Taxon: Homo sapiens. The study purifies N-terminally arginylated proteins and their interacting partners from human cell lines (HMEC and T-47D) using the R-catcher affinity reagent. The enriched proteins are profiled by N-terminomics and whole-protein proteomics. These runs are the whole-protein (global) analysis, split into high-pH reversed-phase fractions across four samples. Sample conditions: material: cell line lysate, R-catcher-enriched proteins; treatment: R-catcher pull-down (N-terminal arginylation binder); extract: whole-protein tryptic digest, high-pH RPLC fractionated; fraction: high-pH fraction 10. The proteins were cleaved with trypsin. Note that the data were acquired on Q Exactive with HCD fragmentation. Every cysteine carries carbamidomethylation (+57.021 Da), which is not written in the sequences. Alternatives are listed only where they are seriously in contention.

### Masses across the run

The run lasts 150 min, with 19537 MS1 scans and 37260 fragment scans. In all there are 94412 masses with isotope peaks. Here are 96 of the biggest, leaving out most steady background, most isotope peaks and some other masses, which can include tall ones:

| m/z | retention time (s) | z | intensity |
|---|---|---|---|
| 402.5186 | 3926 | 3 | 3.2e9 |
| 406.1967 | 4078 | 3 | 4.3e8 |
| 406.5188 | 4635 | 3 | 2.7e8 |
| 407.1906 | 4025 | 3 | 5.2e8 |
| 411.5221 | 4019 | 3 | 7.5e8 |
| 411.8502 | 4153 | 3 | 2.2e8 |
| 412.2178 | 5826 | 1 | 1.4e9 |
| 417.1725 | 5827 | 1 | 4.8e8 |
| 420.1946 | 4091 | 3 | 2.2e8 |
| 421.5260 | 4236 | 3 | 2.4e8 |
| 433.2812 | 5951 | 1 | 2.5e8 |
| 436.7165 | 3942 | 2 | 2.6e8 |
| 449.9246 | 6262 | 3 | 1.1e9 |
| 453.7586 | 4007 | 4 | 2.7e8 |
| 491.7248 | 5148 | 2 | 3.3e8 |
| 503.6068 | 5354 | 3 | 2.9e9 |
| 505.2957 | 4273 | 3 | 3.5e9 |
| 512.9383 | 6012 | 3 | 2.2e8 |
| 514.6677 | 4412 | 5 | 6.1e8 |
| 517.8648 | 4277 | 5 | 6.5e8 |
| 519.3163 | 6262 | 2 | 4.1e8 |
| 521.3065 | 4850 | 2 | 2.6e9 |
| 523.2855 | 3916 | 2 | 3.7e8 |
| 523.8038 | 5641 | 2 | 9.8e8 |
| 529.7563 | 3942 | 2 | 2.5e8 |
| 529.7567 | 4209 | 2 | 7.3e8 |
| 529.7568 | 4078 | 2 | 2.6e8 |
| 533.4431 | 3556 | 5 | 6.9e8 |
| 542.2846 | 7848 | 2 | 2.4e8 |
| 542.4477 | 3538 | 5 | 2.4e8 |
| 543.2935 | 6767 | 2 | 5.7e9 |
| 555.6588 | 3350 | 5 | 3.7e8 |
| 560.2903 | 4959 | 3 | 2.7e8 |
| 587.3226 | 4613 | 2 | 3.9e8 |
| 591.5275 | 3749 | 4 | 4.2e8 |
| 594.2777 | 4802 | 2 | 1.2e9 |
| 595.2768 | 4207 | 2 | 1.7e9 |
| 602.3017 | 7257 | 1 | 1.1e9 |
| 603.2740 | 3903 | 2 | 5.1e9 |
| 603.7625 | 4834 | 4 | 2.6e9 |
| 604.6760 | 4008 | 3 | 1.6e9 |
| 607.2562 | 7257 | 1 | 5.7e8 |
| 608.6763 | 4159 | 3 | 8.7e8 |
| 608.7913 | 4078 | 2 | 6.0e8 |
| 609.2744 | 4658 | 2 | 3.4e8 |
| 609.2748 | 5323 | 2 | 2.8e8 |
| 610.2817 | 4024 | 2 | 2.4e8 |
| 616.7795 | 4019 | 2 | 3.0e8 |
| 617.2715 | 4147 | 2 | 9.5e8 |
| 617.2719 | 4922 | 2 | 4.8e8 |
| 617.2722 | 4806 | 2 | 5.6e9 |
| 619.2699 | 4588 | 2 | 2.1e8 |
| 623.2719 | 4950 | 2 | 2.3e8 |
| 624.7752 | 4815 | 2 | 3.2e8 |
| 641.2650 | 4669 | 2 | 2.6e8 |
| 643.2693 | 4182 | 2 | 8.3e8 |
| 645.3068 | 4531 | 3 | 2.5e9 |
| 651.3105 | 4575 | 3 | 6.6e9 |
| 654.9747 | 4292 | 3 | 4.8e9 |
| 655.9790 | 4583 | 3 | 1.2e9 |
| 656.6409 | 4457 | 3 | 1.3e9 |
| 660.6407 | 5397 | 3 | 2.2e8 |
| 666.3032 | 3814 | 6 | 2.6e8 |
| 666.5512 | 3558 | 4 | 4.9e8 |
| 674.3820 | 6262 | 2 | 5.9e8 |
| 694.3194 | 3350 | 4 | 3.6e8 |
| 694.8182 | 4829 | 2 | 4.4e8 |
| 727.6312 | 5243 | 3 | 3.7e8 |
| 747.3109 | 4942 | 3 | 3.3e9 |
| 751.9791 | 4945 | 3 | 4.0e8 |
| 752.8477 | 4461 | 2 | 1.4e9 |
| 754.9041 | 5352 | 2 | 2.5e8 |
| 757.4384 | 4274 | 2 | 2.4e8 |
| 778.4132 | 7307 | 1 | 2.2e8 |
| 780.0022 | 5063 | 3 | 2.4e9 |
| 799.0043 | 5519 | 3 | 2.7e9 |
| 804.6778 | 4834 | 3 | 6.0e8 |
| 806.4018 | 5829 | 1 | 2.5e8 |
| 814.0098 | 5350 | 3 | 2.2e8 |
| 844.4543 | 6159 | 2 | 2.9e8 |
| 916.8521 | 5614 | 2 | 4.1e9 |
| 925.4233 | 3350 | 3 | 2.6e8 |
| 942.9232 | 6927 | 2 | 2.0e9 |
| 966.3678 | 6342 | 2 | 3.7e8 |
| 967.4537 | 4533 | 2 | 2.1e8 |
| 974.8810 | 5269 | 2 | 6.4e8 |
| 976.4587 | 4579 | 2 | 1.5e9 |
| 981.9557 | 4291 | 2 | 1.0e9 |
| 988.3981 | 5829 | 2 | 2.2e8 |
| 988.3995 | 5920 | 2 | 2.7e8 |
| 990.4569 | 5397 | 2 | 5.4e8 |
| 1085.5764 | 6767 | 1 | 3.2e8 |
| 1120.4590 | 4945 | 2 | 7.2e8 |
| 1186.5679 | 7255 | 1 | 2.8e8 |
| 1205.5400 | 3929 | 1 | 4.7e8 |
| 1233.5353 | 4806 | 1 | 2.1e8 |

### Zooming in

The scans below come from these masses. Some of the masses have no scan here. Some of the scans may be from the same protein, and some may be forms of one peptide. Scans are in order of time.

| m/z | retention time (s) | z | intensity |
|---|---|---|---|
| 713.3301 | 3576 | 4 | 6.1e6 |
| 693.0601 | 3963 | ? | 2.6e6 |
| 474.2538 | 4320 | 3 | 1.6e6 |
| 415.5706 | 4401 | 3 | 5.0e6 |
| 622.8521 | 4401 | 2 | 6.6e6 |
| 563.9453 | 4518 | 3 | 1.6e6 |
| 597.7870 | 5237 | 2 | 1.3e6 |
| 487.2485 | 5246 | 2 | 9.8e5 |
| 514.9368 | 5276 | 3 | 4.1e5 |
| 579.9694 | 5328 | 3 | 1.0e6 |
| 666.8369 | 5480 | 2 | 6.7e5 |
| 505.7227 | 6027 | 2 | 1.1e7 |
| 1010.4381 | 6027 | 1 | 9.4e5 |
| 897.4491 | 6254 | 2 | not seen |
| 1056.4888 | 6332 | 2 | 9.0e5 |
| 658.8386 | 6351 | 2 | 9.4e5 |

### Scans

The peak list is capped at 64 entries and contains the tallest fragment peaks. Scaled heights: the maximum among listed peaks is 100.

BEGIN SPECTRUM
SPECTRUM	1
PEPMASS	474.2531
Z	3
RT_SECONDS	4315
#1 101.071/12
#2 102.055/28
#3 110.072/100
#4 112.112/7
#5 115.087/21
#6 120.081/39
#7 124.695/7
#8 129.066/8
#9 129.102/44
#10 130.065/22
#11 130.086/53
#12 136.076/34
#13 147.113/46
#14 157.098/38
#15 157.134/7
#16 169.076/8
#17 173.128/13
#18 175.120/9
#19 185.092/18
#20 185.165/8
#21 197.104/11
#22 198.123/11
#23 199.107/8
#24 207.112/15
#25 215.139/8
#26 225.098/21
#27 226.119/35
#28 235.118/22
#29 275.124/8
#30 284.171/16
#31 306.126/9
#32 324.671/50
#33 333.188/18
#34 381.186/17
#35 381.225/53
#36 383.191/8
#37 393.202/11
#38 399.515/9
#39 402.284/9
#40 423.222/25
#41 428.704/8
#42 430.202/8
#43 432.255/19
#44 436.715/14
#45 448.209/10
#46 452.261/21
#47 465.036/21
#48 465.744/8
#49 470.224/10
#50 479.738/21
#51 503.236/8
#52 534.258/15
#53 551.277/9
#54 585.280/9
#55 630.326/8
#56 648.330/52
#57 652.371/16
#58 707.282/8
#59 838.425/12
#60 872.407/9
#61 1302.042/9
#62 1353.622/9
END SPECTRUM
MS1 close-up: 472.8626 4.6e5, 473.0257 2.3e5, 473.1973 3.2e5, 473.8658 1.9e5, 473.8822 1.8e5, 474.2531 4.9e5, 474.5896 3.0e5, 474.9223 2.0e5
Identified fragments:
m/z 147.11: y1 +K
m/z 284.17: y2 +H
m/z 381.23: y3 +P
m/z 452.26: y4 +A
m/z 652.37: y6 +SL
m/z 185.09: b2 +SP
m/z 470.22: b5 +SPT
m/z 129.10: y1-H2O
m/z 130.09: y1-NH3
m/z 157.10: a2
m/z 383.19: int. PSPT
m/z 102.06: immonium E
m/z 110.07: immonium H
Best candidate: SPSPTLGESLAPHK
Certainty: high
Also possible: none
Source protein: Pleckstrin homology-like domain family B member 1 (PHLDB1, Q86UU1)

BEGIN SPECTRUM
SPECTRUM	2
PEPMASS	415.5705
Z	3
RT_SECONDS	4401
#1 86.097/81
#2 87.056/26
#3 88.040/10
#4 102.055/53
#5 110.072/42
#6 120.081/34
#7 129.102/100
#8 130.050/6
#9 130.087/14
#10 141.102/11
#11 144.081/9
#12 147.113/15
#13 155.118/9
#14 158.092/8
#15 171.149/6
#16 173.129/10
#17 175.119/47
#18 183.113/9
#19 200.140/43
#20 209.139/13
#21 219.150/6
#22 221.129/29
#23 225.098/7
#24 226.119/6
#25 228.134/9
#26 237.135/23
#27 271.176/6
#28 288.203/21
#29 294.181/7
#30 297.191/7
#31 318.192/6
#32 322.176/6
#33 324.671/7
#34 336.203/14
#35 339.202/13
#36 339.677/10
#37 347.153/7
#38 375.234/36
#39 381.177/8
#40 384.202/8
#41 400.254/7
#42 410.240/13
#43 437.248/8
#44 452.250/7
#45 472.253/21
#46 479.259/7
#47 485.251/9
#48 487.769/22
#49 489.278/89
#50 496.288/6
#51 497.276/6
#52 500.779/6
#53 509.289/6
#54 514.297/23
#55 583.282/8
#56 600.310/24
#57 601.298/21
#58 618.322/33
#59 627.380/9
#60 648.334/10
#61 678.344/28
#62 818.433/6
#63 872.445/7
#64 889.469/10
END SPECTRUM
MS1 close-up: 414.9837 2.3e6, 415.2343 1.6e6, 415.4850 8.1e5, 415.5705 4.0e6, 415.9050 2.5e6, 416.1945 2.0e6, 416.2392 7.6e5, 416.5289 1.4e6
Identified fragments:
m/z 175.12: y1 +R
m/z 288.20: y2 +L
m/z 375.23: y3 +S
m/z 489.28: y4 +N
m/z 618.32: y5 +E
m/z 818.43: y7 +SL
m/z 889.47: y8 +A
m/z 509.29: y9 2+ +K
m/z 228.13: b2 +NL
m/z 514.30: b5 +KAS
m/z 627.38: b6 +L
m/z 479.26: b9 2+ +ENS
m/z 158.09: y1-NH3
m/z 271.18: y2-NH3
m/z 472.25: y4-NH3
m/z 600.31: y5-H2O
m/z 601.30: y5-NH3
m/z 872.45: y8-NH3
m/z 500.78: y9-NH3 2+
m/z 339.20: b3-NH3
m/z 410.24: b4-NH3
m/z 496.29: b5-H2O
m/z 497.28: b5-NH3
m/z 87.06: a1
m/z 200.14: a2
m/z 400.25: int. LKAS
m/z 86.10: immonium L/I
m/z 102.06: immonium E
Best candidate: NLKASLENSLR
Certainty: high
Also possible: none
Source protein: Keratin, type I cytoskeletal 18 (KRT18, P05783) (or a close relative)

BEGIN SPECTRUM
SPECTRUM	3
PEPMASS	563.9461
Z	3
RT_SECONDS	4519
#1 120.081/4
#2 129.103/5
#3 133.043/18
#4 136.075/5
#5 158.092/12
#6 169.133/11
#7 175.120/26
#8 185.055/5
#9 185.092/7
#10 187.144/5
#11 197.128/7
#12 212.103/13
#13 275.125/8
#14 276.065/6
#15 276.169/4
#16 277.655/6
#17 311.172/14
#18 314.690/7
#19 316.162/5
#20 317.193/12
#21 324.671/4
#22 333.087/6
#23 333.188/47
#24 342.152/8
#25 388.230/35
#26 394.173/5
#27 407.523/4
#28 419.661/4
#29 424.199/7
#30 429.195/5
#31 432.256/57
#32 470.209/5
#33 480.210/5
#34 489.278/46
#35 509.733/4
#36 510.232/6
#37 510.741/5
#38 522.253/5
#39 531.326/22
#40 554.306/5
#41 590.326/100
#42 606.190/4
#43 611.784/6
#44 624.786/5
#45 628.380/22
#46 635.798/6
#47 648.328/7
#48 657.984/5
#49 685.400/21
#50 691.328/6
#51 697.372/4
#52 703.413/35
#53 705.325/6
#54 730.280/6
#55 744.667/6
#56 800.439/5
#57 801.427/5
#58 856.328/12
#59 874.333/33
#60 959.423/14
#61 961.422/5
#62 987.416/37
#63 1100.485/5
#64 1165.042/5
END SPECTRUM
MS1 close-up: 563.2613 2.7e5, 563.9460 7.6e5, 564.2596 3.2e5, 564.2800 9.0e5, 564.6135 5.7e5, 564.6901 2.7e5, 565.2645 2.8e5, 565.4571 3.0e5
Identified fragments:
m/z 175.12: y1 +R
m/z 317.19: y3 +AA
m/z 388.23: y4 +A
m/z 489.28: y5 +T
m/z 590.33: y6 +T
m/z 703.41: y7 +I
m/z 342.15: b3 +GFH
m/z 730.28: b7
m/z 874.33: b9 +SG
m/z 987.42: b10 +L
m/z 158.09: y1-NH3
m/z 685.40: y7-H2O
m/z 856.33: b9-H2O
m/z 959.42: a10
m/z 120.08: immonium F
Best candidate: GFHSGEDSGLITTAAAR
Certainty: high
Also possible: none
Source protein: Dystonin (DST, Q03001)

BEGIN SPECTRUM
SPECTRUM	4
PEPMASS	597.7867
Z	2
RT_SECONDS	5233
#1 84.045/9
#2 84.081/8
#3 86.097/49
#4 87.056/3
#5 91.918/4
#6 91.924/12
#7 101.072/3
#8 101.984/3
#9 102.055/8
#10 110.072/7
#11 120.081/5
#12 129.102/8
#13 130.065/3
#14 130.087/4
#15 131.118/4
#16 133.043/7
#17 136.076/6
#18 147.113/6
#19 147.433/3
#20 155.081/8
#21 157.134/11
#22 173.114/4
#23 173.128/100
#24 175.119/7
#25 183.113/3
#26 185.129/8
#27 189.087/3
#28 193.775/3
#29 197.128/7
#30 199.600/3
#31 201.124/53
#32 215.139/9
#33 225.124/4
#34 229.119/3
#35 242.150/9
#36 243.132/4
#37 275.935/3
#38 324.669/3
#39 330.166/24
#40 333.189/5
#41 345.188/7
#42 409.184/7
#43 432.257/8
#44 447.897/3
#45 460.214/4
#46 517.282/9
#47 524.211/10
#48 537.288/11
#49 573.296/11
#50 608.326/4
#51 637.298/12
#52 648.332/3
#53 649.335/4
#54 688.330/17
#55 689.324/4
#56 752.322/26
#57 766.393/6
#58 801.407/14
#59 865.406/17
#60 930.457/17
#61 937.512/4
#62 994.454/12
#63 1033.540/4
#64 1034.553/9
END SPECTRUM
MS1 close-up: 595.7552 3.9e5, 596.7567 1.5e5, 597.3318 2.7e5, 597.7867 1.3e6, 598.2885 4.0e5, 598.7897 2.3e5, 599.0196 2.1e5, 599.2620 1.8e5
Identified fragments:
m/z 175.12: y1 +R
m/z 409.18: y3 +SM(+15.99)
m/z 524.21: y4 +D
m/z 637.30: y5 +L
m/z 752.32: y6 +D
m/z 865.41: y7 +I
m/z 994.45: y8 +E
m/z 201.12: b2 +SL
m/z 330.17: b3 +E
m/z 345.19: y3-CH4SO
m/z 460.21: y4-CH4SO
m/z 573.30: y5-CH4SO
m/z 688.33: y6-CH4SO
m/z 801.41: y7-CH4SO
m/z 930.46: y8-CH4SO
m/z 183.11: b2-H2O
m/z 173.13: a2
m/z 215.14: int. LE-CO
m/z 225.12: int. LE-H2O
m/z 229.12: int. ID
m/z 243.13: int. LE
m/z 84.05: immonium E-H2O
m/z 86.10: immonium L/I
m/z 102.06: immonium E
Best candidate: SLEIDLDSM(+15.99)R
Certainty: high
Also possible: none
Source protein: Keratin, type I cytoskeletal 18 (KRT18, P05783) (or a close relative)

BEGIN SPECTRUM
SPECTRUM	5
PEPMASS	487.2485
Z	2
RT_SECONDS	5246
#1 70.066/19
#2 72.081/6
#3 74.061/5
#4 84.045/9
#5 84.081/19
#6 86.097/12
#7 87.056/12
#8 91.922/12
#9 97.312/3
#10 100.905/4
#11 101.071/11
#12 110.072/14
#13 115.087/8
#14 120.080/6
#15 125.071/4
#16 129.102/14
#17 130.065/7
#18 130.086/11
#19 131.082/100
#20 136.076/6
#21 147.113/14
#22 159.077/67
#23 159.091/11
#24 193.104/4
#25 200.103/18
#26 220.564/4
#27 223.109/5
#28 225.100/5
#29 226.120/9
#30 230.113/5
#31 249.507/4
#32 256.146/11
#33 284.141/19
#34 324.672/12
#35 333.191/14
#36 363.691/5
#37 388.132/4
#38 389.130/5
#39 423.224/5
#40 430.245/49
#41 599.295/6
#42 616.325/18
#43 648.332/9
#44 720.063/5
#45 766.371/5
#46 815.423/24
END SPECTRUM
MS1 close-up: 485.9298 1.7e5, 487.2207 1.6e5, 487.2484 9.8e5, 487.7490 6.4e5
Identified fragments:
m/z 147.11: y1 +K
m/z 333.19: y2 +W
m/z 430.25: y3 +P
m/z 616.33: y4 +W
m/z 815.42: y6 +AQ
m/z 159.08: b2 +SA
m/z 230.11: b3 +A
m/z 129.10: y1-H2O
m/z 130.09: y1-NH3
m/z 599.30: y4-NH3
m/z 131.08: a2
m/z 200.10: int. AQ
m/z 256.15: int. WP-CO
m/z 284.14: int. WP
m/z 70.07: immonium P
m/z 84.05: immonium Q-NH3
m/z 84.08: immonium K-NH3
m/z 101.07: immonium Q
m/z 159.09: immonium W
Best candidate: SAAQWPWK
Certainty: high
Also possible: none
Source protein: Protein O-glucosyltransferase 1 (POGLUT1, Q8NBL1)

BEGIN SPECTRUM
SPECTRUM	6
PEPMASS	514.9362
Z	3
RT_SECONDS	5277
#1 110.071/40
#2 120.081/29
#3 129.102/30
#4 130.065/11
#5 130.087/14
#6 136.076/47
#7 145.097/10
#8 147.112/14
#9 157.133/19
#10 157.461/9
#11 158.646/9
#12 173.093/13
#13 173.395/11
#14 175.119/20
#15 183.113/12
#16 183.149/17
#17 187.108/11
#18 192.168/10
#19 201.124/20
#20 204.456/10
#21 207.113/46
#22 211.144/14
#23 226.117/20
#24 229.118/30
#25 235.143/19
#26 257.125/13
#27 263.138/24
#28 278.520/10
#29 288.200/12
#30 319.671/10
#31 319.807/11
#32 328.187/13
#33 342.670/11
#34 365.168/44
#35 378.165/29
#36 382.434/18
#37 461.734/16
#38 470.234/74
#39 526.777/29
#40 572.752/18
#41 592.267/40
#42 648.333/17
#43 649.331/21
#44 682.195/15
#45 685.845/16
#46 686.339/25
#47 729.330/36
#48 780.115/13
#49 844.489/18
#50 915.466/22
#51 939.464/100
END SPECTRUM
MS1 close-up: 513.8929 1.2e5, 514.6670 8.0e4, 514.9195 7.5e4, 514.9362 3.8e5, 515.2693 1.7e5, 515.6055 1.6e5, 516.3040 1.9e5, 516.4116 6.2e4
Identified fragments:
m/z 175.12: y1 +R
m/z 592.27: y5
m/z 729.33: y6 +H
m/z 365.17: y6 2+
m/z 939.46: y8 +PL
m/z 470.23: y8 2+
m/z 526.78: y9 2+ +L
m/z 229.12: b2 +ID
m/z 328.19: b3 +V
m/z 649.33: y11-NH3 2+
m/z 201.12: a2
m/z 183.15: int. LP-CO
m/z 211.14: int. LP
m/z 235.14: int. VY-CO
m/z 263.14: int. VY
m/z 378.17: int. DVY
m/z 110.07: immonium H
m/z 136.08: immonium Y
Best candidate: IDVYLPLHSSQDR
Certainty: high
Also possible: none
Source protein: Target of rapamycin complex 2 subunit MAPKAP1 (MAPKAP1, Q9BPZ7)

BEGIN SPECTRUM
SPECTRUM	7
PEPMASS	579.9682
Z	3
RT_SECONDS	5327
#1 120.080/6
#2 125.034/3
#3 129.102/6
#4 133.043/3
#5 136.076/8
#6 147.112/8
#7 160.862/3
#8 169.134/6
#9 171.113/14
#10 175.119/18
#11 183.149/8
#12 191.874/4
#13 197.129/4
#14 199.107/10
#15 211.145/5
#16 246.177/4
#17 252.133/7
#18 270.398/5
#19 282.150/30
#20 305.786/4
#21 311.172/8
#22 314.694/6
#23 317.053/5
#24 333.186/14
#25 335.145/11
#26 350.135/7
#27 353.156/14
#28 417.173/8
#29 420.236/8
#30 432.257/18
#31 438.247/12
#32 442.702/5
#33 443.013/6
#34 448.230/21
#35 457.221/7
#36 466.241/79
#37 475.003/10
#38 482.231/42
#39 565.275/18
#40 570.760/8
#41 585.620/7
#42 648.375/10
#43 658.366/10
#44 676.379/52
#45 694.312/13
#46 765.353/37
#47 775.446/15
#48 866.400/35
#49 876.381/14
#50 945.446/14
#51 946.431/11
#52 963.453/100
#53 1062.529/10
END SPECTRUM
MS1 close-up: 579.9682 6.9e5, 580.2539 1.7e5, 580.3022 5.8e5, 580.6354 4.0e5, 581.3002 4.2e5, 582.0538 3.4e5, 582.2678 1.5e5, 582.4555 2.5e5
Identified fragments:
m/z 175.12: y1 +R
m/z 565.28: y4 +FQD
m/z 694.31: y5 +E
m/z 765.35: y6 +A
m/z 866.40: y7 +T
m/z 963.45: y8 +P
m/z 482.23: y8 2+
m/z 1062.53: y9 +V
m/z 353.16: b4
m/z 466.24: b5 +I
m/z 282.15: b6 2+ +P
m/z 676.38: b7 +I
m/z 775.45: b8 +V
m/z 945.45: y8-H2O
m/z 946.43: y8-NH3
m/z 335.15: b4-H2O
m/z 448.23: b5-H2O
m/z 658.37: b7-H2O
m/z 438.25: a5
m/z 169.13: int. VP-CO
m/z 171.11: int. PT-CO
m/z 183.15: int. IP-CO
m/z 197.13: int. VP
m/z 199.11: int. PT
m/z 211.15: int. IP
m/z 120.08: immonium F
Best candidate: HGGTIPIVPTAEFQDR
Certainty: high
Also possible: none
Source protein: Glutamate dehydrogenase 1, mitochondrial (GLUD1, P00367)

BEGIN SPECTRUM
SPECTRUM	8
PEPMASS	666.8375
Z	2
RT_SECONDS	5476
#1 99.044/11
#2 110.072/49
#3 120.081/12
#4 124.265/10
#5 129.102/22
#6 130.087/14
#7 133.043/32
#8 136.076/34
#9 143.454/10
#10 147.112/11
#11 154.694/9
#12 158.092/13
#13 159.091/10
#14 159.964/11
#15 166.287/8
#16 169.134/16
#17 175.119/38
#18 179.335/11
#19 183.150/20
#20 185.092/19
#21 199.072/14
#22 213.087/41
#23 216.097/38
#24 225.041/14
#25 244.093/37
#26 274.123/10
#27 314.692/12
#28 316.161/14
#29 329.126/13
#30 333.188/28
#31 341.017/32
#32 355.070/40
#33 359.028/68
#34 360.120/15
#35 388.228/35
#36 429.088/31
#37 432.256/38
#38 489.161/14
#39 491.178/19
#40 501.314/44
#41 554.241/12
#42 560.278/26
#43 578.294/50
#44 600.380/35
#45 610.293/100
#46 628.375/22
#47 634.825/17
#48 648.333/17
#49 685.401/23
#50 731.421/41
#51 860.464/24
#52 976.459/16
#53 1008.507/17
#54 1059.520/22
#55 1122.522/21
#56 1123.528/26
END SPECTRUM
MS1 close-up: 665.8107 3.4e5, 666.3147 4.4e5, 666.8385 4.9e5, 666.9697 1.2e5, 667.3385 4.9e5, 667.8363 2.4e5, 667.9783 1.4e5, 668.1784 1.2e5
Identified fragments:
m/z 175.12: y1 +R
m/z 388.23: y3 +NV
m/z 501.31: y4 +I
m/z 600.38: y5 +V
m/z 731.42: y6 +M
m/z 860.46: y7 +E
m/z 1122.52: y9 +DM(+15.99)
m/z 610.29: y10 2+ +P
m/z 158.09: y1-NH3
m/z 578.29: y10-CH4SO 2+
m/z 183.15: a2
m/z 360.12: int. PDM(+15.99)
m/z 489.16: int. PDM(+15.99)E
m/z 1123.53: y9 isotope
Best candidate: LPDM(+15.99)EMVINVR
Certainty: high
Also possible: none
Source protein: Protein O-glucosyltransferase 1 (POGLUT1, Q8NBL1)

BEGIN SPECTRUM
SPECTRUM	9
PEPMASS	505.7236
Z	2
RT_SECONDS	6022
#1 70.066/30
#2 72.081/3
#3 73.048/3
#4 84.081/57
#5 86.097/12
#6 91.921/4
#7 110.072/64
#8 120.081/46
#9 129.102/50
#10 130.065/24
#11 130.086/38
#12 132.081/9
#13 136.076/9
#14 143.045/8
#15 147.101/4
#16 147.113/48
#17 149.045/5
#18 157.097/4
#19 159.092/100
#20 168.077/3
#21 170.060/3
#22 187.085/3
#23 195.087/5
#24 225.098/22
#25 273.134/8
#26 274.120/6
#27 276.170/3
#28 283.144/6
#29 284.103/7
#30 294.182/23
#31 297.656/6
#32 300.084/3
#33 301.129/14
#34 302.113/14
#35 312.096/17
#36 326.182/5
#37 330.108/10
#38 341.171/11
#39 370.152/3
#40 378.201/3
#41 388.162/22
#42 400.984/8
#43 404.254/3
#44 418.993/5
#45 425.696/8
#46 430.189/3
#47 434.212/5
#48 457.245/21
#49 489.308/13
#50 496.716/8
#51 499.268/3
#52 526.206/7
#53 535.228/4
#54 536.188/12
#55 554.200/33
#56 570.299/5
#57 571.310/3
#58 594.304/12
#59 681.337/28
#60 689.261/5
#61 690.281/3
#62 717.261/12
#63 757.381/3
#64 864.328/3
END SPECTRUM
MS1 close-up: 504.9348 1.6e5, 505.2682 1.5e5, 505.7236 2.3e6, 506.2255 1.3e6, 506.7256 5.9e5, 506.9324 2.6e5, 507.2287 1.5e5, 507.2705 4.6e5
Identified fragments:
m/z 147.11: y1 +K
m/z 294.18: y2 +F
m/z 457.25: y3 +Y
m/z 594.30: y4 +H
m/z 297.66: y4 2+
m/z 681.34: y5 +S
m/z 341.17: y5 2+
m/z 434.21: y6 2+ +W
m/z 330.11: b2 +(+27.99)-DW
m/z 554.20: b4 +SH
m/z 717.26: b5 +Y
m/z 864.33: b6 +F
m/z 129.10: y1-H2O
m/z 130.09: y1-NH3
m/z 276.17: y2-H2O
m/z 425.70: y6-NH3 2+
m/z 312.10: b2-H2O
m/z 536.19: b4-H2O
m/z 302.11: a2
m/z 526.21: a4
m/z 496.72: precursor-H2O 2+
m/z 225.10: int. SH
m/z 273.13: int. HY-CO
m/z 274.12: int. WS
m/z 301.13: int. HY
m/z 370.15: int. SHY-H2O
m/z 388.16: int. SHY
m/z 535.23: int. SHYF
m/z 84.08: immonium K-NH3
m/z 110.07: immonium H
m/z 120.08: immonium F
m/z 136.08: immonium Y
m/z 159.09: immonium W
Best candidate: (+27.99)-DWSHYFK
Certainty: fairly high
Also possible: none
Source protein: Keratin, type I cytoskeletal 18 (KRT18, P05783) (or a close relative)

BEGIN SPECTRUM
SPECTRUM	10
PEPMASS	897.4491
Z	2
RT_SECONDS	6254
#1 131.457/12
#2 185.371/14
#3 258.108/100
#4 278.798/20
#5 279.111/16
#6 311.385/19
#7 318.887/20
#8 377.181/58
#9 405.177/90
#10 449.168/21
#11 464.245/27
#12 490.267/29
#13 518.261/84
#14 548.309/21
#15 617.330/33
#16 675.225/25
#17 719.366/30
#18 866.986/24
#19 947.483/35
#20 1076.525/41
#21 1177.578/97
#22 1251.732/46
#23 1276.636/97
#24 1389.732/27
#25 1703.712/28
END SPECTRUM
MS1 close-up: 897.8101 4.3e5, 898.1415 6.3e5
Identified fragments: no assignments
Best candidate: unassigned

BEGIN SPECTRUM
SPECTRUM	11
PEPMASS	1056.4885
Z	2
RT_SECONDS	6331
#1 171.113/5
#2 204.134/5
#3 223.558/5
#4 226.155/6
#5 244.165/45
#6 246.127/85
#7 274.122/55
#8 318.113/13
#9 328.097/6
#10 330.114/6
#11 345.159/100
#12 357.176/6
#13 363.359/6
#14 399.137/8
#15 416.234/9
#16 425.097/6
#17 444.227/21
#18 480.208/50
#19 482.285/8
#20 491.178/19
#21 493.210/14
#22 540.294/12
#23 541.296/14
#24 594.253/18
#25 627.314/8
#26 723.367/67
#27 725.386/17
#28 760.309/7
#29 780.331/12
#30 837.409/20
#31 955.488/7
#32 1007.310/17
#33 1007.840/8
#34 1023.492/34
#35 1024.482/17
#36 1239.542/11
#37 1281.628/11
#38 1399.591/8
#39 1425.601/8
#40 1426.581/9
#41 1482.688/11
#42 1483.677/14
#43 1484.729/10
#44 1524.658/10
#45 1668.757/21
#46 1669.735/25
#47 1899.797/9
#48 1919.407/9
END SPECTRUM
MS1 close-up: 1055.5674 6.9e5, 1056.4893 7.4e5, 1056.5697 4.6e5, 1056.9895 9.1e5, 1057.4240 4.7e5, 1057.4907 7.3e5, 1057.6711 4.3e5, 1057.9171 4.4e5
Identified fragments:
m/z 244.17: y2 +PK
m/z 723.37: y7
m/z 837.41: y8 +N
m/z 1023.49: y9 +W
m/z 1482.69: y14
m/z 1668.76: y16 +GE
m/z 274.12: b2 +CI
m/z 345.16: b3 +A
m/z 444.23: b4 +V
m/z 226.16: y2-H2O
m/z 246.13: a2
m/z 416.23: a4
m/z 171.11: int. AV
m/z 357.18: int. AVGE
m/z 480.21: int. PD(-18.01)GID
Best candidate: CIAVGESDGSIWNPD(-18.01)GIDPK
Certainty: very low
Also possible: CIAVGESDGSIWNPDGID(-18.01)PK (very low)
These differ only in where the modification sits.
Source protein: Glutamate dehydrogenase 1, mitochondrial (GLUD1, P00367) (or a close relative), if the peptide is right

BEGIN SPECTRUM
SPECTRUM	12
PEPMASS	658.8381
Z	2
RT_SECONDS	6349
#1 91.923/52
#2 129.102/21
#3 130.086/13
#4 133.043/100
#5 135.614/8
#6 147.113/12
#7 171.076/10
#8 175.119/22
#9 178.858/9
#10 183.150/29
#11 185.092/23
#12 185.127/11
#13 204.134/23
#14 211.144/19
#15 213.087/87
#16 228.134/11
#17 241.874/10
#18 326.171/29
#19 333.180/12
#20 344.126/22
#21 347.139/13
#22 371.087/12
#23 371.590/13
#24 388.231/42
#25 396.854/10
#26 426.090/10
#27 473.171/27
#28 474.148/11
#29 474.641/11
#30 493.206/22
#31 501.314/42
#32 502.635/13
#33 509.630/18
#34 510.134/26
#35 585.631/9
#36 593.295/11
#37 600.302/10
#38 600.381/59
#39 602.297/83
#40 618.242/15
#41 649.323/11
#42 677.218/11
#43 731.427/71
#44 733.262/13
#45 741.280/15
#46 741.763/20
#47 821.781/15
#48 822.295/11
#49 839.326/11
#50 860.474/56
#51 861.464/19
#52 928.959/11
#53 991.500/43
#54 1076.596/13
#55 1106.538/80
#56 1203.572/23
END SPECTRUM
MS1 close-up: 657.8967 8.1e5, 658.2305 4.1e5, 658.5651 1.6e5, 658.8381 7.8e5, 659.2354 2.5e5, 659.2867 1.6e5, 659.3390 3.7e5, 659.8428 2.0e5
Against scan 8, the neutral mass is about 16.00 Da lighter. Shared peaks include that scan's y1, y3, y4, y5, y6 and y7. Moved by the same mass, divided by the ion's charge: scan 8's y9 to 1106.54, y10 2+ to 602.30.
Identified fragments:
m/z 175.12: y1 +R
m/z 388.23: y3 +NV
m/z 501.31: y4 +I
m/z 600.38: y5 +V
m/z 731.43: y6 +M
m/z 860.47: y7 +E
m/z 991.50: y8 +M
m/z 1106.54: y9 +D
m/z 1203.57: y10 +P
m/z 602.30: y10 2+
m/z 211.14: b2 +LP
m/z 326.17: b3 +D
m/z 593.30: y10-H2O 2+
m/z 183.15: a2
m/z 185.09: int. PD-CO
m/z 213.09: int. PD
m/z 228.13: int. IN
m/z 344.13: int. PDM
m/z 473.17: int. PDME
Best candidate: LPDMEMVINVR
Certainty: high
Also possible: none
Source protein: Protein O-glucosyltransferase 1 (POGLUT1, Q8NBL1)

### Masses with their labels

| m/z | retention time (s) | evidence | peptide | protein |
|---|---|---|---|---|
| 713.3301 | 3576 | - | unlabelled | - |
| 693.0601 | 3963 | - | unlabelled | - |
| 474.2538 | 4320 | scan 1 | SPSPTLGESLAPHK | PHLDB1 |
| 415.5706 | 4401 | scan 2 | NLKASLENSLR | KRT18 (or a close relative) |
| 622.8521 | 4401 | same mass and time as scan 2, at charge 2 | NLKASLENSLR | KRT18 (or a close relative) |
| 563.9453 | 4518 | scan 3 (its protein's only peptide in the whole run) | GFHSGEDSGLITTAAAR | DST (rests on one peptide) |
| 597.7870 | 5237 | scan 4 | SLEIDLDSM(+15.99)R | KRT18 (or a close relative) |
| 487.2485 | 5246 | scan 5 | SAAQWPWK | POGLUT1 |
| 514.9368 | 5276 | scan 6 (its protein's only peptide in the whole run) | IDVYLPLHSSQDR | MAPKAP1 (rests on one peptide) |
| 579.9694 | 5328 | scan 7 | HGGTIPIVPTAEFQDR | GLUD1 |
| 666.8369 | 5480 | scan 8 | LPDM(+15.99)EMVINVR | POGLUT1 |
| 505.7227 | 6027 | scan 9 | (+27.99)-DWSHYFK | KRT18 (or a close relative) |
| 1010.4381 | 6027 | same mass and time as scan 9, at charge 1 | (+27.99)-DWSHYFK | KRT18 (or a close relative) |
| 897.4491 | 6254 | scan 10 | unlabelled | - |
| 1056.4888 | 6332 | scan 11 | CIAVGESDGSIWNPD(-18.01)GIDPK (only a guess) | GLUD1 (or a close relative), if the peptide is right |
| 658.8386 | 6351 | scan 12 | LPDMEMVINVR | POGLUT1 |

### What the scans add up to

- Scans 2, 4 and 9: 3 peptides of Keratin, type I cytoskeletal 18 (KRT18, P05783). These scans cover residues 125-131 and 305-325 of its 430 residues.
- Scans 5, 8 and 12: 2 peptides of Protein O-glucosyltransferase 1 (POGLUT1, Q8NBL1). These scans cover residues 122-132 and 194-201 of its 392 residues.